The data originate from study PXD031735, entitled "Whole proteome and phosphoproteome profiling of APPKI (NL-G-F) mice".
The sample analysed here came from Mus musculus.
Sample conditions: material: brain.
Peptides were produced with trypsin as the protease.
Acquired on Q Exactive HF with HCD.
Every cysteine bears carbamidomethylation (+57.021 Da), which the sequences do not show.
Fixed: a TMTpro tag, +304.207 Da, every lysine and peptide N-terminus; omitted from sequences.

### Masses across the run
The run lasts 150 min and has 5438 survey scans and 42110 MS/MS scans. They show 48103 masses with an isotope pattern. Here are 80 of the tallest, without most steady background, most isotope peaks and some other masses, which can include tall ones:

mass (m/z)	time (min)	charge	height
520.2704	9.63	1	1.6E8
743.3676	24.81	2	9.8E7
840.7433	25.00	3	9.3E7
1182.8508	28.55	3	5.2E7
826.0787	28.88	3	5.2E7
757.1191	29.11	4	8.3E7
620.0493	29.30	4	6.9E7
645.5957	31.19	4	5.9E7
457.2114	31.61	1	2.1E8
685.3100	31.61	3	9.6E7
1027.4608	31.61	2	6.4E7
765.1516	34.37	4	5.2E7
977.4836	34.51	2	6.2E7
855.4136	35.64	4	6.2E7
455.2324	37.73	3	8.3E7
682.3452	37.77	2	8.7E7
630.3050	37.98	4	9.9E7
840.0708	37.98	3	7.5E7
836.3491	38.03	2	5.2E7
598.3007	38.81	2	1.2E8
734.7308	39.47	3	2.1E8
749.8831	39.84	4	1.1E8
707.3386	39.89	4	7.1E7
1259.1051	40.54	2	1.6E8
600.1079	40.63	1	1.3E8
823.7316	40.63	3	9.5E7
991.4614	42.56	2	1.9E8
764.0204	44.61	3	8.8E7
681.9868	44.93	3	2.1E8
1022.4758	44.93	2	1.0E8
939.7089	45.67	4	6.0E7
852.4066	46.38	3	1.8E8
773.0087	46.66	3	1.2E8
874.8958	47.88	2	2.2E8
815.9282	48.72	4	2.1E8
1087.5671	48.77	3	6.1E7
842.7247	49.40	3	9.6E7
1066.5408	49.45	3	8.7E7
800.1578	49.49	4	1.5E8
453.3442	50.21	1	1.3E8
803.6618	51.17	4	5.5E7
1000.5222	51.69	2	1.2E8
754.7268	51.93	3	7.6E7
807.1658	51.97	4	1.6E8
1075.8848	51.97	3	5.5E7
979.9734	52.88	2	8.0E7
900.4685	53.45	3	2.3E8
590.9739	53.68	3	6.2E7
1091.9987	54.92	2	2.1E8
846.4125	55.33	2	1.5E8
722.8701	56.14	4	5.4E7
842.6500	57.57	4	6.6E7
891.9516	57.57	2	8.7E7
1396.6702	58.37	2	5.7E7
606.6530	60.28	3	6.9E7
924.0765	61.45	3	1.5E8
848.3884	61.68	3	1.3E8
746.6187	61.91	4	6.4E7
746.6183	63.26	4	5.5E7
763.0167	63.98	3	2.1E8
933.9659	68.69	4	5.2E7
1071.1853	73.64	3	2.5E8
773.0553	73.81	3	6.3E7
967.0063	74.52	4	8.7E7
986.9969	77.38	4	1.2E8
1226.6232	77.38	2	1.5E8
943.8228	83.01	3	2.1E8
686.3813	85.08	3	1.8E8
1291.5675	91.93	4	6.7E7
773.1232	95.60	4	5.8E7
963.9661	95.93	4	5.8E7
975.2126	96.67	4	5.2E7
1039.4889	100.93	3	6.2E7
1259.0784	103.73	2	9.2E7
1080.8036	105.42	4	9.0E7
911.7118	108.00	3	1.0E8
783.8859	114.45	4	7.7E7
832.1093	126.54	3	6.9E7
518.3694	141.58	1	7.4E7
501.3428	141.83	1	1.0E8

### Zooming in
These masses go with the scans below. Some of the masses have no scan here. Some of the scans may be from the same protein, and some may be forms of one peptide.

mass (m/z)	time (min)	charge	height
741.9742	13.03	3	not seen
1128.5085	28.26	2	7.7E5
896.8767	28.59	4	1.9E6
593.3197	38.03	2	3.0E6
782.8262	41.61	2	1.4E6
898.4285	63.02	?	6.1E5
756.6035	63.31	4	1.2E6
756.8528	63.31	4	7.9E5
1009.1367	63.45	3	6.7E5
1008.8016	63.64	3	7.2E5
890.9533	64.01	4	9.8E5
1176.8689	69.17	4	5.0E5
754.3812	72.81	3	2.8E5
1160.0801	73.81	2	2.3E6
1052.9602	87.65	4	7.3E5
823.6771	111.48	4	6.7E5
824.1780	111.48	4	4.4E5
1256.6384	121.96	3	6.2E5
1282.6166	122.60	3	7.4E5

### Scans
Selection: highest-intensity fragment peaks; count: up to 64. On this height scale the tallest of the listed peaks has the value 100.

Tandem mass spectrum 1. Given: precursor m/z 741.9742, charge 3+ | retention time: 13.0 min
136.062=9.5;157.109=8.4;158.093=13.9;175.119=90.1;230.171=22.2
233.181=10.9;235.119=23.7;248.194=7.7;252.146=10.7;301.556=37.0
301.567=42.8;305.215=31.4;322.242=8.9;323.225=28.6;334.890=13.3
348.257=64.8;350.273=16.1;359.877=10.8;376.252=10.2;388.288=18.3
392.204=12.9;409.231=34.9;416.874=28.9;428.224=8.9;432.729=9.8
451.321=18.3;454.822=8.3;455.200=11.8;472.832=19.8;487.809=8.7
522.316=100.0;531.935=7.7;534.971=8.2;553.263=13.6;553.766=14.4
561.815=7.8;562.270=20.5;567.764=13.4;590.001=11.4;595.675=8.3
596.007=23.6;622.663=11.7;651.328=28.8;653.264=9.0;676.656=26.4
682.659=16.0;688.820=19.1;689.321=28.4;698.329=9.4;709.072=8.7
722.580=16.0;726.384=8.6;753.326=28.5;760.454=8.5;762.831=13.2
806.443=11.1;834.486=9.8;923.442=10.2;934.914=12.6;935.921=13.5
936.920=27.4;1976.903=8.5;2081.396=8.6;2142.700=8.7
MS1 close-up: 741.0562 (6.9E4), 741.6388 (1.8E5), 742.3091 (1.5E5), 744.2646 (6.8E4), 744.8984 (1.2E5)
Proposed peptide: GSSDGRGSDS(+79.97)ES(+79.97)DLPHR as its M+1 isotope 0.35; or GSSDGRGS(+79.97)DS(+79.97)ESDLPHR as its M+1 isotope 0.25; or GSSDGRGS(+79.97)DSES(+79.97)DLPHR as its M+1 isotope 0.20
Explained peaks, assuming the first: 175.119 (y1), 409.231 (y3), 522.316 (y4), 651.328 (b4), 432.729 (b6++), 562.270 (b9++), 157.109 (y1-H2O), 158.093 (y1-NH3), 392.204 (y3-NH3), 553.263 (b9-H2O++), 305.215 (cleaved tag), 553.766 (b9-H2O++ isotope)

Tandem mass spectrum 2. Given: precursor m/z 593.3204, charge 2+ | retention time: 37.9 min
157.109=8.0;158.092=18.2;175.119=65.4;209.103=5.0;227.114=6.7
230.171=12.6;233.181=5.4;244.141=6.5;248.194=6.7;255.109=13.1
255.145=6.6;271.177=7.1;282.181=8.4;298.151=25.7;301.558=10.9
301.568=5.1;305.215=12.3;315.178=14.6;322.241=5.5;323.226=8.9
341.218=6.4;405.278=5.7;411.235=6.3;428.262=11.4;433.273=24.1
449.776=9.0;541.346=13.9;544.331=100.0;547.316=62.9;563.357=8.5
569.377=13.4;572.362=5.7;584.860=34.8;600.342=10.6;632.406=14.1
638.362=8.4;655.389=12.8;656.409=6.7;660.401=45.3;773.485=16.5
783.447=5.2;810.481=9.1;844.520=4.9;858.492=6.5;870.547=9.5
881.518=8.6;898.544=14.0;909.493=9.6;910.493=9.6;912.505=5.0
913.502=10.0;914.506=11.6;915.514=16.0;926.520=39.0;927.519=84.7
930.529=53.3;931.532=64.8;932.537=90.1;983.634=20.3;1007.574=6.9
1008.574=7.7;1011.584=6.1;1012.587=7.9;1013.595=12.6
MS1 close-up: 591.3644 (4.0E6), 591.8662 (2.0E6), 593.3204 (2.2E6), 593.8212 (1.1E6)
Proposed peptide: QNLLAS(+79.97)R 0.90; or QNIIAS(+79.97)R 0.05
Explained peaks, assuming the first: 175.119 (y1), 433.273 (b1), 547.316 (b2), 660.401 (b3), 773.485 (b4), 844.520 (b5), 157.109 (y1-H2O), 158.092 (y1-NH3), 244.141 (y2-H3PO4), 315.178 (y3-H3PO4), 428.262 (y4-H3PO4), 255.109 (y4-NH3++), 541.346 (y5-H3PO4), 271.177 (y5-H3PO4++), 655.389 (y6-H3PO4), 405.278 (a1), 632.406 (a3), 544.331 (prec-H3PO4++), 341.218 (int. NLL), 305.215 (cleaved tag)

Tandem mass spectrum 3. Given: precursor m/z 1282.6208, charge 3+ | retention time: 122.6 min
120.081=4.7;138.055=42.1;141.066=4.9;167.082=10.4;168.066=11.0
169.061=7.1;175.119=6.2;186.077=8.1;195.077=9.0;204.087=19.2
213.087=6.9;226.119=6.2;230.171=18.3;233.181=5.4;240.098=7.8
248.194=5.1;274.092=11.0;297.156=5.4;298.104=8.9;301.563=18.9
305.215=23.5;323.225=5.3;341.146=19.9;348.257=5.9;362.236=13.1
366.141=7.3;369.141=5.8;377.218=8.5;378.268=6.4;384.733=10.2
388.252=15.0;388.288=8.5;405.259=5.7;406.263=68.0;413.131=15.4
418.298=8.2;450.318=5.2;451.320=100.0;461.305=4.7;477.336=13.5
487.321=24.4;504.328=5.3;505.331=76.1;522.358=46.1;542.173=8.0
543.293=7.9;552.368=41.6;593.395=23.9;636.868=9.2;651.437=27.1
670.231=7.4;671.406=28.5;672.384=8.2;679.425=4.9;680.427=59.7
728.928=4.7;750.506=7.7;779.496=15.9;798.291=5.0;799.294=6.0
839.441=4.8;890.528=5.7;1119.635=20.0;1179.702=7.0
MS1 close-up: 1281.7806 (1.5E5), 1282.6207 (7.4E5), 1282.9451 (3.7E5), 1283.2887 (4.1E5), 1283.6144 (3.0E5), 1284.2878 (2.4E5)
Proposed peptide: TVPS(+79.97)PPIS(+79.97)PQALVEGENDEQSSPDQVSAAK 0.70; or TVPS(+79.97)PPISPQALVEGENDEQSS(+79.97)PDQVSAAK 0.10; or TVPSPPIS(+79.97)PQALVEGENDEQSS(+79.97)PDQVSAAK 0.05
Explained peaks, assuming the first: 451.320 (y1), 522.358 (y2), 593.395 (y3), 680.427 (y4), 779.496 (y5), 1119.635 (y8), 406.263 (b1), 505.331 (b2), 890.528 (y6-NH3), 487.321 (b2-H2O), 671.406 (b4-H3PO4), 378.268 (a1), 477.336 (a2), 213.087 (int. PD), 226.119 (int. PQ), 297.156 (int. PQA), 341.146 (int. PDQ), 305.215 (cleaved tag)

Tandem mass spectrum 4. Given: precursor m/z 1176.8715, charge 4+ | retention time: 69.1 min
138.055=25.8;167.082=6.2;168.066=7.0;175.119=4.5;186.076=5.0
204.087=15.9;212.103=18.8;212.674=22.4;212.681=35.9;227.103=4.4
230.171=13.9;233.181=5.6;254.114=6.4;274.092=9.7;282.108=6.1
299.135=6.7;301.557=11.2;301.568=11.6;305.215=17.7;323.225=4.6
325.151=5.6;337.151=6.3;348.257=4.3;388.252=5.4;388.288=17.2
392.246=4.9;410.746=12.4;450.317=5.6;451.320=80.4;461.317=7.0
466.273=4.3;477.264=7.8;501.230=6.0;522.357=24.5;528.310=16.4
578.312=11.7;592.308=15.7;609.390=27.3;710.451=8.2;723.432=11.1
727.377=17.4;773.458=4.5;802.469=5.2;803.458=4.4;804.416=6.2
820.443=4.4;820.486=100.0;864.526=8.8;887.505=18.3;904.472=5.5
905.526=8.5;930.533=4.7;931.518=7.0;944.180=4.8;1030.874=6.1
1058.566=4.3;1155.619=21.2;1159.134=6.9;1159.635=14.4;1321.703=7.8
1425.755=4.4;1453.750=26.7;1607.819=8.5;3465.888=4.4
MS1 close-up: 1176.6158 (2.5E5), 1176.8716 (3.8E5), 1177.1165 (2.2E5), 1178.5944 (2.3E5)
Proposed peptide: RTPNNPGNPSNPGPPKT(+79.97)PENSLIVTNPSSTQPNSAK as its M+2 isotope 0.70; or RTPNNPGNPSNPGPPKTPENSLIVTNPS(+79.97)STQPNSAK as its M+2 isotope 0.05
Explained peaks, assuming the first: 451.320 (y1), 522.357 (y2), 609.390 (y3), 723.432 (y4), 820.486 (y5), 410.746 (y5++), 461.317 (b1), 773.458 (b4), 887.505 (b5), 1155.619 (b8), 578.312 (b8++), 1453.750 (b11), 727.377 (b11++), 1607.819 (b13), 804.416 (b13++), 802.469 (y5-H2O), 803.458 (y5-NH3), 930.533 (y6-H2O), 931.518 (y6-NH3), 1321.703 (b10-H2O), 1159.134 (b17-H3PO4++), 1425.755 (a11), 212.103 (int. PN), 227.103 (int. PE), 299.135 (int. NPS), 501.230 (int. PSSTQ), 305.215 (cleaved tag), 1159.635 (b17-H3PO4++ isotope)

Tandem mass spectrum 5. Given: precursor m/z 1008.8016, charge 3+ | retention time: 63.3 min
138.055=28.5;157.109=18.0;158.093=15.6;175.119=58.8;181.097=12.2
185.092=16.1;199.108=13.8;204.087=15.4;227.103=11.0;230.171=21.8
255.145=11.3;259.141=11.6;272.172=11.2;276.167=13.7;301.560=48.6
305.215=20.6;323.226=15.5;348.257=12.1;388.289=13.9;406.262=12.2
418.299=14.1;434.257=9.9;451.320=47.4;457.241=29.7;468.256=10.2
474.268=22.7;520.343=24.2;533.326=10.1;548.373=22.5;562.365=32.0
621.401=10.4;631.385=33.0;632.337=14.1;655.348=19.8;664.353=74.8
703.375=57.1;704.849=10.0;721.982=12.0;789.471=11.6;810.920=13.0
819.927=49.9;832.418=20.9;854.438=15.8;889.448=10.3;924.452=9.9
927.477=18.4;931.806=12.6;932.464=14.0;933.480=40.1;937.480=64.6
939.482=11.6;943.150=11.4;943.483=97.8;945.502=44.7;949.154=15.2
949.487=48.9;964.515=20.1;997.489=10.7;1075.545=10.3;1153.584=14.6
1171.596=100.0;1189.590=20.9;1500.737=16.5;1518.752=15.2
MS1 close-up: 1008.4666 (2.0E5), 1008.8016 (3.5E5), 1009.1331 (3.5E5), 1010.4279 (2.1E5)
Proposed peptide: TRSWESS(+79.97)S(+79.97)PVDRPELEAASPTTR as its M+1 isotope 0.55; or TRSWES(+79.97)SS(+79.97)PVDRPELEAASPTTR as its M+1 isotope 0.35; or TRS(+79.97)WESSS(+79.97)PVDRPELEAASPTTR as its M+1 isotope 0.10
Explained peaks, assuming the first: 175.119 (y1), 276.167 (y2), 474.268 (y4), 632.337 (y6), 703.375 (y7), 832.418 (y8), 945.502 (y9), 1171.596 (y11), 664.353 (y12++), 819.927 (y15++), 406.262 (b1), 562.365 (b2), 964.515 (b5), 157.109 (y1-H2O), 158.093 (y1-NH3), 259.141 (y2-NH3), 457.241 (y4-NH3), 1153.584 (y11-H2O), 655.348 (y12-H2O++), 810.920 (y15-H2O++), 854.438 (y16-H3PO4++), 631.385 (b3-H2O), 621.401 (a3), 181.097 (int. PT-H2O), 185.092 (int. SP), 199.108 (int. PT), 227.103 (int. PE), 468.256 (int. PVDR), 305.215 (cleaved tag)

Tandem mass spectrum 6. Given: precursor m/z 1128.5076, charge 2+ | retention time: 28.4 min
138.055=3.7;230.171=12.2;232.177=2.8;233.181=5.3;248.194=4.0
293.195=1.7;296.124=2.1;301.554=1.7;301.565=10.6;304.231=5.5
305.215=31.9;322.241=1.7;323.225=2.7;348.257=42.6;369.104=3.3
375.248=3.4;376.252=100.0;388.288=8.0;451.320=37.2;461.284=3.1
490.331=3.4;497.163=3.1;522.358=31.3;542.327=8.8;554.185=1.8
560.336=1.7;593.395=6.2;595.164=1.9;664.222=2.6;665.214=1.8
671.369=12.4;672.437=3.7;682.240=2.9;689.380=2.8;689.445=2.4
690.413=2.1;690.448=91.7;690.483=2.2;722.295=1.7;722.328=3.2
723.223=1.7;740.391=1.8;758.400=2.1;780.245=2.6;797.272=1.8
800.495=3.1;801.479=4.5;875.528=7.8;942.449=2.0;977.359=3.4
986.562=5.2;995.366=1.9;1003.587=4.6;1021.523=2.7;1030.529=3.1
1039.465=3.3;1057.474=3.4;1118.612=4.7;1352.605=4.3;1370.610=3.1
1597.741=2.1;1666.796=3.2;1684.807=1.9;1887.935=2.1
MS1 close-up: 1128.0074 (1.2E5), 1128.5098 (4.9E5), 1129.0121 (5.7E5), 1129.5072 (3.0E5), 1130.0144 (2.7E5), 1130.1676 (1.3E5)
Proposed peptide: APSES(+79.97)S(+79.97)DDQGQPAAK 0.98
Explained peaks: 451.320 (y1), 522.358 (y2), 593.395 (y3), 690.448 (y4), 875.528 (y6), 1003.587 (y7), 1118.612 (y8), 376.252 (b1), 560.336 (b3), 689.380 (b4), 672.437 (y4-H2O), 801.479 (y5-NH3), 986.562 (y7-NH3), 542.327 (b3-H2O), 671.369 (b4-H2O), 758.400 (b5-H3PO4), 348.257 (a1), 305.215 (cleaved tag)

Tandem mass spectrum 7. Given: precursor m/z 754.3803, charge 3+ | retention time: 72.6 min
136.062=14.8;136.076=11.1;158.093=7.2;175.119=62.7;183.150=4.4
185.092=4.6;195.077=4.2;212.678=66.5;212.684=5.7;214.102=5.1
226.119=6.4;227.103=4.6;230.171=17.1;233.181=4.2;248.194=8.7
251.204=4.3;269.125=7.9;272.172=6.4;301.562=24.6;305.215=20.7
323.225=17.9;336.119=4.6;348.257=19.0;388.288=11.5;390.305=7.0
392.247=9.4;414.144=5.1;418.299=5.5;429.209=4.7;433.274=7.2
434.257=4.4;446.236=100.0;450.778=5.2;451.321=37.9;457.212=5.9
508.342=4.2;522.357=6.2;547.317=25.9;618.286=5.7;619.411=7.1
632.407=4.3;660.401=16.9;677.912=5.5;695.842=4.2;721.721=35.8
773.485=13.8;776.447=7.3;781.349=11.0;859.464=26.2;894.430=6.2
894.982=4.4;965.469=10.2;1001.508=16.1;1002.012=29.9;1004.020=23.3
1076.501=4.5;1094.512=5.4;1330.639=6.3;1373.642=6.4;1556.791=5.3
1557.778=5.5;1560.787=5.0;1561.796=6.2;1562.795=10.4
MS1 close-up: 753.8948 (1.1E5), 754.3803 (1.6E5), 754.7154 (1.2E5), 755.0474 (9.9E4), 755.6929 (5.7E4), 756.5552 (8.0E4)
Relative to scan 2, this peptide measures about 1075.49 Da heavier. Recurring here: that scan's b1, b2, b3, b4 and y1.
Proposed peptide: QNLLAS(+79.97)REALYGDAAER 0.99
Explained peaks: 175.119 (y1), 446.236 (y4), 618.286 (y6), 781.349 (y7), 894.430 (y8), 965.469 (y9), 1094.512 (y10), 433.274 (b1), 547.317 (b2), 660.401 (b3), 773.485 (b4), 158.093 (y1-NH3), 429.209 (y4-NH3), 1076.501 (y10-H2O), 695.842 (y13-H3PO4++), 859.464 (b13-H3PO4++), 894.982 (b14-H3PO4++), 632.407 (a3), 721.721 (prec-H3PO4+++), 336.119 (int. YGD), 136.076 (imm. Y), 305.215 (cleaved tag)

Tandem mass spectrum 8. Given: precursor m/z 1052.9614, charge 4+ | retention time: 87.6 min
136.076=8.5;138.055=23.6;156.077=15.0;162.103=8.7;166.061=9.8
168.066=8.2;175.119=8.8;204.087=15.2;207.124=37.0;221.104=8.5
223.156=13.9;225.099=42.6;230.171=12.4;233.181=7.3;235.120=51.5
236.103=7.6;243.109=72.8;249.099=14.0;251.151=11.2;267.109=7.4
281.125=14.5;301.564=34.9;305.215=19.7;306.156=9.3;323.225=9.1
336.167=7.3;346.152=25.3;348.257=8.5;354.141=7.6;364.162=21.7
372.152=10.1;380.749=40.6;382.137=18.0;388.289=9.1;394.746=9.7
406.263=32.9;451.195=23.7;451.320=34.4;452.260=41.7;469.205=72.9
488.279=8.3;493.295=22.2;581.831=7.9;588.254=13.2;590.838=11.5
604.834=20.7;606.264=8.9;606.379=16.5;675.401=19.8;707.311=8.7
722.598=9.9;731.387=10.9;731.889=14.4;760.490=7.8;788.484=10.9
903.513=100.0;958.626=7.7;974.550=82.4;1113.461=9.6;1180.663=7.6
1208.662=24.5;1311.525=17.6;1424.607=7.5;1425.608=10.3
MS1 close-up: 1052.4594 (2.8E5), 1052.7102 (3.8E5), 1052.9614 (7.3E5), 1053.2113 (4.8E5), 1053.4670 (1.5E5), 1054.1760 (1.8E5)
Proposed peptide: TSLS(+79.97)LDAPHPSS(+79.97)PNSDNVGQLHIM(+15.99)DYNETHPEHS as its M+2 isotope 0.60; or TSLS(+79.97)LDAPHPS(+79.97)SPNSDNVGQLHIM(+15.99)DYNETHPEHS as its M+2 isotope 0.15; or TSLS(+79.97)LDAPHPSSPNS(+79.97)DNVGQLHIM(+15.99)DYNETHPEHS as its M+2 isotope 0.15
Explained peaks, assuming the first: 243.109 (y2), 372.152 (y3), 469.205 (y4), 606.264 (y5), 707.311 (y6), 1113.461 (y9), 406.263 (b1), 493.295 (b2), 606.379 (b3), 225.099 (y2-H2O), 354.141 (y3-H2O), 451.195 (y4-H2O), 588.254 (y5-H2O), 1311.525 (y11-CH4SO), 1424.607 (y12-CH4SO), 675.401 (b4-H3PO4), 788.484 (b5-H3PO4), 903.513 (b6-H3PO4), 974.550 (b7-H3PO4), 1208.662 (b9-H3PO4), 604.834 (b9-H3PO4++), 207.124 (int. PH-CO), 223.156 (int. LH-CO), 235.120 (int. PH), 249.099 (int. EH-H2O), 251.151 (int. LH), 267.109 (int. EH), 306.156 (int. APH), 336.167 (int. THP), 346.152 (int. HPE-H2O), 364.162 (int. HPE), 136.076 (imm. Y), 305.215 (cleaved tag), 1425.608 (y12-CH4SO isotope)

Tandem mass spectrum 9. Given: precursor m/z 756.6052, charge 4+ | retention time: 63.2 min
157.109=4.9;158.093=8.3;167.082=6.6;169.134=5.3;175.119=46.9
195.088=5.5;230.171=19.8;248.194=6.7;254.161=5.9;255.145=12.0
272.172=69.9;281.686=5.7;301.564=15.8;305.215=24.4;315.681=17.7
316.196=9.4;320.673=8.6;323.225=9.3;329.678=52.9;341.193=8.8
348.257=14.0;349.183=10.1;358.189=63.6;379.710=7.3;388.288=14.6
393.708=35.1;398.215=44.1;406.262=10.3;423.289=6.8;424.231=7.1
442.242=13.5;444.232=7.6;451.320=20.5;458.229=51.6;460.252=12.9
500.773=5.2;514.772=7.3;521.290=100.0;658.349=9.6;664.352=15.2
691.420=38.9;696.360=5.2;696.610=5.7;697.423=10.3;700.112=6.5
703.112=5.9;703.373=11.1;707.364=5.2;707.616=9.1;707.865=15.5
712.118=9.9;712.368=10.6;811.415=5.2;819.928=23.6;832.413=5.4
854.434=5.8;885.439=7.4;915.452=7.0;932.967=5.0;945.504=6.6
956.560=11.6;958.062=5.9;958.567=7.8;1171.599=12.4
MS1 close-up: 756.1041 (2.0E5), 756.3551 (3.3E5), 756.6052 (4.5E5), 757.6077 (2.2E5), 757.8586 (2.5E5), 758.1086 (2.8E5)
Proposed peptide: TRS(+79.97)WESSS(+79.97)PVDRPELEAASPTTR 0.70; or TRS(+79.97)WES(+79.97)SSPVDRPELEAASPTTR 0.10; or TRS(+79.97)WESS(+79.97)SPVDRPELEAASPTTR 0.10
Explained peaks, assuming the first: 175.119 (y1), 703.373 (y7), 832.413 (y8), 945.504 (y9), 1171.599 (y11), 664.352 (y12++), 819.928 (y15++), 406.262 (b1), 281.686 (b2++), 915.452 (b4), 458.229 (b4++), 157.109 (y1-H2O), 158.093 (y1-NH3), 811.415 (y15-NH3++), 854.434 (y16-H3PO4++), 316.196 (b3-H3PO4++), 305.215 (cleaved tag)

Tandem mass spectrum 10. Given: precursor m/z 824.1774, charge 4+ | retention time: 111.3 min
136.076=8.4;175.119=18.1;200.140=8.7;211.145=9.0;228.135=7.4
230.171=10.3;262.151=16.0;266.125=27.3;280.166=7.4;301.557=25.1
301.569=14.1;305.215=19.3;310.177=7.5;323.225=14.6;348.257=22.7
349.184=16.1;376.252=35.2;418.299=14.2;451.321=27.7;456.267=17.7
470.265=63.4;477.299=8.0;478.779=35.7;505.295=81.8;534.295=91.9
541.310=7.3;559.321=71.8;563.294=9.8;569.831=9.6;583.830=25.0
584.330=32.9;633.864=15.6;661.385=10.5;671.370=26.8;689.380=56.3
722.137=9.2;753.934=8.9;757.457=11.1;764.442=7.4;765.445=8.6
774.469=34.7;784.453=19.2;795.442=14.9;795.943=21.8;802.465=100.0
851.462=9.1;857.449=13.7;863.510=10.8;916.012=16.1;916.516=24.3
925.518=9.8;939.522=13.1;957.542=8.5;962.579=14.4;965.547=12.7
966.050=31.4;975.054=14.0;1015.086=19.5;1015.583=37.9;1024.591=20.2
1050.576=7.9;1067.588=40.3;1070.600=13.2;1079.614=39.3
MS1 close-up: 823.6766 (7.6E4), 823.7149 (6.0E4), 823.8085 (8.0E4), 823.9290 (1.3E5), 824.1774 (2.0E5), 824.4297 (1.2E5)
Proposed peptide: AEPSLHQVVLQPSRLS(+79.97)PLTQS(+79.97)PLSSR as its M+2 isotope 0.70; or AEPSLHQVVLQPS(+79.97)RLSPLTQS(+79.97)PLSSR as its M+2 isotope 0.20
Explained peaks, assuming the first: 175.119 (y1), 262.151 (y2), 349.184 (y3), 559.321 (y5), 280.166 (y5++), 376.252 (b1), 505.295 (b2), 689.380 (b4), 802.465 (b5), 939.522 (b6), 470.265 (b6++), 1067.588 (b7), 534.295 (b7++), 583.830 (b8++), 753.934 (b11++), 541.310 (y5-H2O), 857.449 (y8-H3PO4), 671.370 (b4-H2O), 784.453 (b5-H2O), 1015.086 (b16-H3PO4++), 348.257 (a1), 477.299 (a2), 661.385 (a4), 774.469 (a5), 200.140 (int. QV-CO), 211.145 (int. PL), 228.135 (int. QV), 266.125 (int. HQ), 563.294 (int. PSLHQ), 305.215 (cleaved tag), 584.330 (b8++ isotope), 1015.583 (b16-H3PO4++ isotope)

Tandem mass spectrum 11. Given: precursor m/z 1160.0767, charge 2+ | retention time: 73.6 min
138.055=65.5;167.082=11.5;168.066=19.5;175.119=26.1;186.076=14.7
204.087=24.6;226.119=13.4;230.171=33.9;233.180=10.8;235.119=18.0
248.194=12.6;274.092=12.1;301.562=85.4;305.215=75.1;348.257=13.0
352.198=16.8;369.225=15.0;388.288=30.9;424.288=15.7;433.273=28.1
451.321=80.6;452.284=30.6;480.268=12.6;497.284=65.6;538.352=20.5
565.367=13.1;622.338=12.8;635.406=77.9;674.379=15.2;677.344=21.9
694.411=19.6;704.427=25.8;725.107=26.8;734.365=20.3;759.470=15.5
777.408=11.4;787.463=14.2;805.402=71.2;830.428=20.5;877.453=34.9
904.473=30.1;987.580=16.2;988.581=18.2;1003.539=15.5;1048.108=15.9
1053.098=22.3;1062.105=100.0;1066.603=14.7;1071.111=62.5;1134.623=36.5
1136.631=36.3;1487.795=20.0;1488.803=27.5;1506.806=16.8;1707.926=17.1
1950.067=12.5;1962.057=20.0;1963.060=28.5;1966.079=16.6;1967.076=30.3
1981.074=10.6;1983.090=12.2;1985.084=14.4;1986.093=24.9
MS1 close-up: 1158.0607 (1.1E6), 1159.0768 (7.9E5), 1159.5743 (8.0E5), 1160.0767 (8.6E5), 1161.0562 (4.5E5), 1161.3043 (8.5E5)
Proposed peptide: FLEQSRS(+79.97)PSVS(+79.97)PSK as its M+2 isotope 0.65; or FLEQS(+79.97)RSPSVS(+79.97)PSK as its M+2 isotope 0.05
Explained peaks, assuming the first: 451.321 (y1), 538.352 (y2), 635.406 (y3), 452.284 (b1), 565.367 (b2), 694.411 (b3), 704.427 (y4-H3PO4), 987.580 (y7-H3PO4), 1134.623 (b7-H3PO4), 424.288 (a1), 305.215 (cleaved tag), 988.581 (y7-H3PO4 isotope)

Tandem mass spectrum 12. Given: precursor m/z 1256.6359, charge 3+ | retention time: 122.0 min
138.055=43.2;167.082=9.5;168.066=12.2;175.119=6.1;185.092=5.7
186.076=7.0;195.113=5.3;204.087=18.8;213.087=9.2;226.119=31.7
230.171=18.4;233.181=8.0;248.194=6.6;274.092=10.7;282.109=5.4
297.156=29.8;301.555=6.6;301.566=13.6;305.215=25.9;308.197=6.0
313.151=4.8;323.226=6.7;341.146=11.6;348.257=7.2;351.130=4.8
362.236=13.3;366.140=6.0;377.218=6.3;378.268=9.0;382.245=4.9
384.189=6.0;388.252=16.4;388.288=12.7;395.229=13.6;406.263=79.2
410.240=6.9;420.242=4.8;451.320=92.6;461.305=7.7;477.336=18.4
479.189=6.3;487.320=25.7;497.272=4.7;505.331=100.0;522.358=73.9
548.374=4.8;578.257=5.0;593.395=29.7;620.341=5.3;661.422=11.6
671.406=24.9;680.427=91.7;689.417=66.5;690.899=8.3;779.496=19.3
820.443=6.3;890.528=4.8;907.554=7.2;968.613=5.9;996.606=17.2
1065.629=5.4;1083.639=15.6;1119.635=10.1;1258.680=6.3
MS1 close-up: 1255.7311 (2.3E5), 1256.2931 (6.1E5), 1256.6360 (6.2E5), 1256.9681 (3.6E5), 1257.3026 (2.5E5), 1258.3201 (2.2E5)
Proposed peptide: TVPSPPISPQALVEGENDEQSS(+79.97)PDQVSAAK as its M+2 isotope 0.70; or TVPSPPISPQALVEGENDEQS(+79.97)SPDQVSAAK as its M+2 isotope 0.15
Explained peaks, assuming the first: 451.320 (y1), 522.358 (y2), 593.395 (y3), 680.427 (y4), 779.496 (y5), 907.554 (y6), 1119.635 (y8), 406.263 (b1), 505.331 (b2), 689.417 (b4), 996.606 (b7), 1083.639 (b8), 890.528 (y6-NH3), 487.320 (b2-H2O), 671.406 (b4-H2O), 1065.629 (b8-H2O), 378.268 (a1), 477.336 (a2), 661.422 (a4), 968.613 (a7), 167.082 (int. PS-H2O), 185.092 (int. PS), 195.113 (int. PP), 213.087 (int. PD), 226.119 (int. PQ), 297.156 (int. PQA), 308.197 (int. PPI), 313.151 (int. SPQ), 341.146 (int. PDQ), 384.189 (int. SPQA), 395.229 (int. SPPI), 410.240 (int. PQAL), 620.341 (int. PPISPQ), 305.215 (cleaved tag)

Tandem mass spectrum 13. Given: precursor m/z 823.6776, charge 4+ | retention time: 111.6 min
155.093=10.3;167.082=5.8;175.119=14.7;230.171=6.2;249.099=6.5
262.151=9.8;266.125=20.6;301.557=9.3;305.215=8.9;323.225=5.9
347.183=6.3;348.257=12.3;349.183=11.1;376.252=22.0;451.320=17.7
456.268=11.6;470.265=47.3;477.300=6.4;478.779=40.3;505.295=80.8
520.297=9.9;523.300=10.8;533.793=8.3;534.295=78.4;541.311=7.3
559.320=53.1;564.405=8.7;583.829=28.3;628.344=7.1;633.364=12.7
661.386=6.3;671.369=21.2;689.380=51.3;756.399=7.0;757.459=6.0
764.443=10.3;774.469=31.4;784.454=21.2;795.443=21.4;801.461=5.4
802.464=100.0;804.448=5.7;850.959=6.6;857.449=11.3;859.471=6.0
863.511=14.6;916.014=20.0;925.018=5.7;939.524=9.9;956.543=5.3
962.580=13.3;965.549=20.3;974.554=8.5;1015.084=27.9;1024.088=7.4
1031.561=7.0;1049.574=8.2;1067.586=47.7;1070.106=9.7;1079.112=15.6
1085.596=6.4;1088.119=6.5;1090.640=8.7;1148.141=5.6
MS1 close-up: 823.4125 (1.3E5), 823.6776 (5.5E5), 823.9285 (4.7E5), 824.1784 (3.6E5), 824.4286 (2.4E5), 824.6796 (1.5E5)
Proposed peptide: AEPSLHQVVLQPSRLS(+79.97)PLTQS(+79.97)PLSSR 0.75; or AEPSLHQVVLQPS(+79.97)RLSPLTQS(+79.97)PLSSR 0.20
Explained peaks, assuming the first: 175.119 (y1), 262.151 (y2), 349.183 (y3), 559.320 (y5), 376.252 (b1), 505.295 (b2), 689.380 (b4), 802.464 (b5), 939.524 (b6), 470.265 (b6++), 1067.586 (b7), 534.295 (b7++), 583.829 (b8++), 633.364 (b9++), 541.311 (y5-H2O), 628.344 (y6-H3PO4), 756.399 (y7-H3PO4), 857.449 (y8-H3PO4), 671.369 (b4-H2O), 784.454 (b5-H2O), 1049.574 (b7-H2O), 1015.084 (b16-H3PO4++), 348.257 (a1), 477.300 (a2), 661.386 (a4), 774.469 (a5), 266.125 (int. HQ), 305.215 (cleaved tag)

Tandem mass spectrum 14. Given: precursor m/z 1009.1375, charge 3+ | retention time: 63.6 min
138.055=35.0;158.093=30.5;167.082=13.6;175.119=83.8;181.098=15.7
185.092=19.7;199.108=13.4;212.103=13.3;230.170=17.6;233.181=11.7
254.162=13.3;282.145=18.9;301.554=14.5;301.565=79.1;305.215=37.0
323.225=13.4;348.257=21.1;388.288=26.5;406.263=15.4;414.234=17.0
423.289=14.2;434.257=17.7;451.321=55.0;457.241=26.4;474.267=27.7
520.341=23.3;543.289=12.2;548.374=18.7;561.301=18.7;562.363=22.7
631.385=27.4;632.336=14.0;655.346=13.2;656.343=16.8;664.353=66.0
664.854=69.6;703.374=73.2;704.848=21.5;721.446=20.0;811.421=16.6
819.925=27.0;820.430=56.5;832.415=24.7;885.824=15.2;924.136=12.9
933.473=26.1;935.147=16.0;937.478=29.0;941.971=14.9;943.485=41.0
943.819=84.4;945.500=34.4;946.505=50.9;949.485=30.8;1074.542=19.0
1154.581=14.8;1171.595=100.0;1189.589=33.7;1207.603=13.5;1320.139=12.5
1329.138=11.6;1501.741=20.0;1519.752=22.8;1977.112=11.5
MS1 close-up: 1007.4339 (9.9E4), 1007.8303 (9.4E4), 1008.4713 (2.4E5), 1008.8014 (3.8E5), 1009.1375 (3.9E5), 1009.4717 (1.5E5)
Proposed peptide: TRS(+79.97)WESSS(+79.97)PVDRPELEAASPTTR as its M+2 isotope 0.65; or TRS(+79.97)WESS(+79.97)SPVDRPELEAASPTTR as its M+2 isotope 0.15; or TRS(+79.97)WES(+79.97)SSPVDRPELEAASPTTR as its M+2 isotope 0.10
Explained peaks, assuming the first: 175.119 (y1), 474.267 (y4), 561.301 (y5), 632.336 (y6), 703.374 (y7), 832.415 (y8), 945.500 (y9), 1074.542 (y10), 1171.595 (y11), 664.353 (y12++), 819.925 (y15++), 406.263 (b1), 562.363 (b2), 158.093 (y1-NH3), 457.241 (y4-NH3), 543.289 (y5-H2O), 655.346 (y12-H2O++), 631.385 (b3-H3PO4), 946.505 (b5-H3PO4), 305.215 (cleaved tag), 664.854 (y12++ isotope), 820.430 (y15++ isotope)

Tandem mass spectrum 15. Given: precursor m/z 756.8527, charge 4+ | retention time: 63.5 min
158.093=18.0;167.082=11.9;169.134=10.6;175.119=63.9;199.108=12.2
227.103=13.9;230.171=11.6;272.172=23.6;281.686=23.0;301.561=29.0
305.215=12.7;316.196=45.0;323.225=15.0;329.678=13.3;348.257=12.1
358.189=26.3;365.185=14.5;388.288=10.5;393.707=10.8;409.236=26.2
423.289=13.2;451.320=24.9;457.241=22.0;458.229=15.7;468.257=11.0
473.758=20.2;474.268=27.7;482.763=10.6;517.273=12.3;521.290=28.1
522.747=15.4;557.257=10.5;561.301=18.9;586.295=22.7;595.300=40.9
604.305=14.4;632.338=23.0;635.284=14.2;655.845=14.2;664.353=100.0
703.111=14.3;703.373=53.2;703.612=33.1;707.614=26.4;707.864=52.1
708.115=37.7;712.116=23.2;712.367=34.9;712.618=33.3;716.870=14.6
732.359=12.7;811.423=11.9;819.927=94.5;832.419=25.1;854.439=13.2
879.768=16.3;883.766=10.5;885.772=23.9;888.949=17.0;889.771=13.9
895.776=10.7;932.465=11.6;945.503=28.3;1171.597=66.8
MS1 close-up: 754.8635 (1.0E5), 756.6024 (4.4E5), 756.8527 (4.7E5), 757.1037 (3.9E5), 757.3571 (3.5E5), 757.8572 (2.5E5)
Proposed peptide: TRS(+79.97)WESSS(+79.97)PVDRPELEAASPTTR as its M+1 isotope 0.75; or T(+79.97)RSWESSS(+79.97)PVDRPELEAASPTTR as its M+1 isotope 0.10; or TRS(+79.97)WES(+79.97)SSPVDRPELEAASPTTR as its M+1 isotope 0.10
Explained peaks, assuming the first: 175.119 (y1), 474.268 (y4), 561.301 (y5), 632.338 (y6), 703.373 (y7), 832.419 (y8), 945.503 (y9), 1171.597 (y11), 664.353 (y12++), 819.927 (y15++), 281.686 (b2++), 365.185 (b3++), 458.229 (b4++), 522.747 (b5++), 158.093 (y1-NH3), 457.241 (y4-NH3), 655.845 (y12-NH3++), 854.439 (y16-H3PO4++), 316.196 (b3-H3PO4++), 409.236 (b4-H3PO4++), 473.758 (b5-H3PO4++), 517.273 (b6-H3PO4++), 557.257 (b6-H2O++), 199.108 (int. PT), 227.103 (int. PE), 468.257 (int. PVDR), 305.215 (cleaved tag)

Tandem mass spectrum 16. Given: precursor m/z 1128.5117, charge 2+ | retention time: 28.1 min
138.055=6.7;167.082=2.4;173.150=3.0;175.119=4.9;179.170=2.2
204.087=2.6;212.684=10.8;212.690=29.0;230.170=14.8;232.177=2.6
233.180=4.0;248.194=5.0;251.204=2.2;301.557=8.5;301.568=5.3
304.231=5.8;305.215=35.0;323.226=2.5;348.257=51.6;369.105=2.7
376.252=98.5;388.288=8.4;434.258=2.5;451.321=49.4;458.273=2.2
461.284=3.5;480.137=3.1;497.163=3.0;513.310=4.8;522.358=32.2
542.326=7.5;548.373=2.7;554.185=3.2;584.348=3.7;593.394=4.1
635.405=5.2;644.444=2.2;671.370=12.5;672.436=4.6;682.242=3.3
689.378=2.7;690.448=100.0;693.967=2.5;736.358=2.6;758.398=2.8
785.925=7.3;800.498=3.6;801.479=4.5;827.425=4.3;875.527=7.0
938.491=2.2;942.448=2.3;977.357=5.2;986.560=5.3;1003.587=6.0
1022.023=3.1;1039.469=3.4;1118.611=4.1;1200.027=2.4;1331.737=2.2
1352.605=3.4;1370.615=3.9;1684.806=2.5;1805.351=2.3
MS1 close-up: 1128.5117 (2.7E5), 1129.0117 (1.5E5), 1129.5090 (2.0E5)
Same precursor as scan 6 and at about the same time. The peaks in common include scan 6's b4, y1, y2, y3, y4, y6, y7 and y8.
Proposed peptide: APSES(+79.97)S(+79.97)DDQGQPAAK 0.75; or APS(+79.97)ESS(+79.97)DDQGQPAAK 0.25
Explained peaks, assuming the first: 451.321 (y1), 522.358 (y2), 593.394 (y3), 690.448 (y4), 875.527 (y6), 1003.587 (y7), 1118.611 (y8), 376.252 (b1), 689.378 (b4), 672.436 (y4-H2O), 801.479 (y5-NH3), 986.560 (y7-NH3), 542.326 (b3-H2O), 671.370 (b4-H2O), 758.398 (b5-H3PO4), 348.257 (a1), 305.215 (cleaved tag)

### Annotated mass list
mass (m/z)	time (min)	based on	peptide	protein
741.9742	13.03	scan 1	GSSDGRGSDS(+79.97)ES(+79.97)DLPHR as its M+1 isotope (only a guess)	Limch1, if the peptide is right
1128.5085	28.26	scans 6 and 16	APSES(+79.97)S(+79.97)DDQGQPAAK	Igsf9b
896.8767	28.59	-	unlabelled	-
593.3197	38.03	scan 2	QNLLAS(+79.97)R	Cacna1a (or a close relative)
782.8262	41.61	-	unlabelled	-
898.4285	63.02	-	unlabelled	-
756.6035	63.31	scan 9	TRS(+79.97)WESSS(+79.97)PVDRPELEAASPTTR (site uncertain)	Zc3hc1
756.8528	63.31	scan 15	TRS(+79.97)WESSS(+79.97)PVDRPELEAASPTTR as its M+1 isotope (site uncertain)	Zc3hc1
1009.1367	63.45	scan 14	TRS(+79.97)WESSS(+79.97)PVDRPELEAASPTTR as its M+2 isotope (site uncertain)	Zc3hc1
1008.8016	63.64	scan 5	TRSWESS(+79.97)S(+79.97)PVDRPELEAASPTTR as its M+1 isotope (site uncertain)	Zc3hc1
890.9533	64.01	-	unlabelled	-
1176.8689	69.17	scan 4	RTPNNPGNPSNPGPPKT(+79.97)PENSLIVTNPSSTQPNSAK as its M+2 isotope (uncertain)	Cacna1a, if the peptide is right
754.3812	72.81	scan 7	QNLLAS(+79.97)REALYGDAAER	Cacna1a
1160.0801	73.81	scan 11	FLEQSRS(+79.97)PSVS(+79.97)PSK as its M+2 isotope (uncertain)	Vps50, if the peptide is right
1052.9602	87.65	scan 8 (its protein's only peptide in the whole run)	TSLS(+79.97)LDAPHPSS(+79.97)PNSDNVGQLHIM(+15.99)DYNETHPEHS as its M+2 isotope (site uncertain)	Tsc1 (rests on one peptide)
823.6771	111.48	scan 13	AEPSLHQVVLQPSRLS(+79.97)PLTQS(+79.97)PLSSR (site uncertain)	Igsf9b
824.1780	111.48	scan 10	AEPSLHQVVLQPSRLS(+79.97)PLTQS(+79.97)PLSSR as its M+2 isotope (site uncertain)	Igsf9b
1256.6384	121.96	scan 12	TVPSPPISPQALVEGENDEQSS(+79.97)PDQVSAAK as its M+2 isotope (site uncertain)	Ubr4
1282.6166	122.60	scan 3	TVPS(+79.97)PPIS(+79.97)PQALVEGENDEQSSPDQVSAAK (site uncertain)	Ubr4

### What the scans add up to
- Scans 2 and 7: 2 peptides of Voltage-dependent P/Q-type calcium channel subunit alpha-1A (Cacna1a, P97445). These scans cover residues 787-803 of its 2368 residues. 1 of the peptides could also come from a close relative. Scan 4 may belong here too.
- Scans 6, 10, 13 and 16: 2 peptides of Protein turtle homolog B (Igsf9b, E9PZ19). These scans cover residues 792-806 and 1187-1212 of its 1328 residues.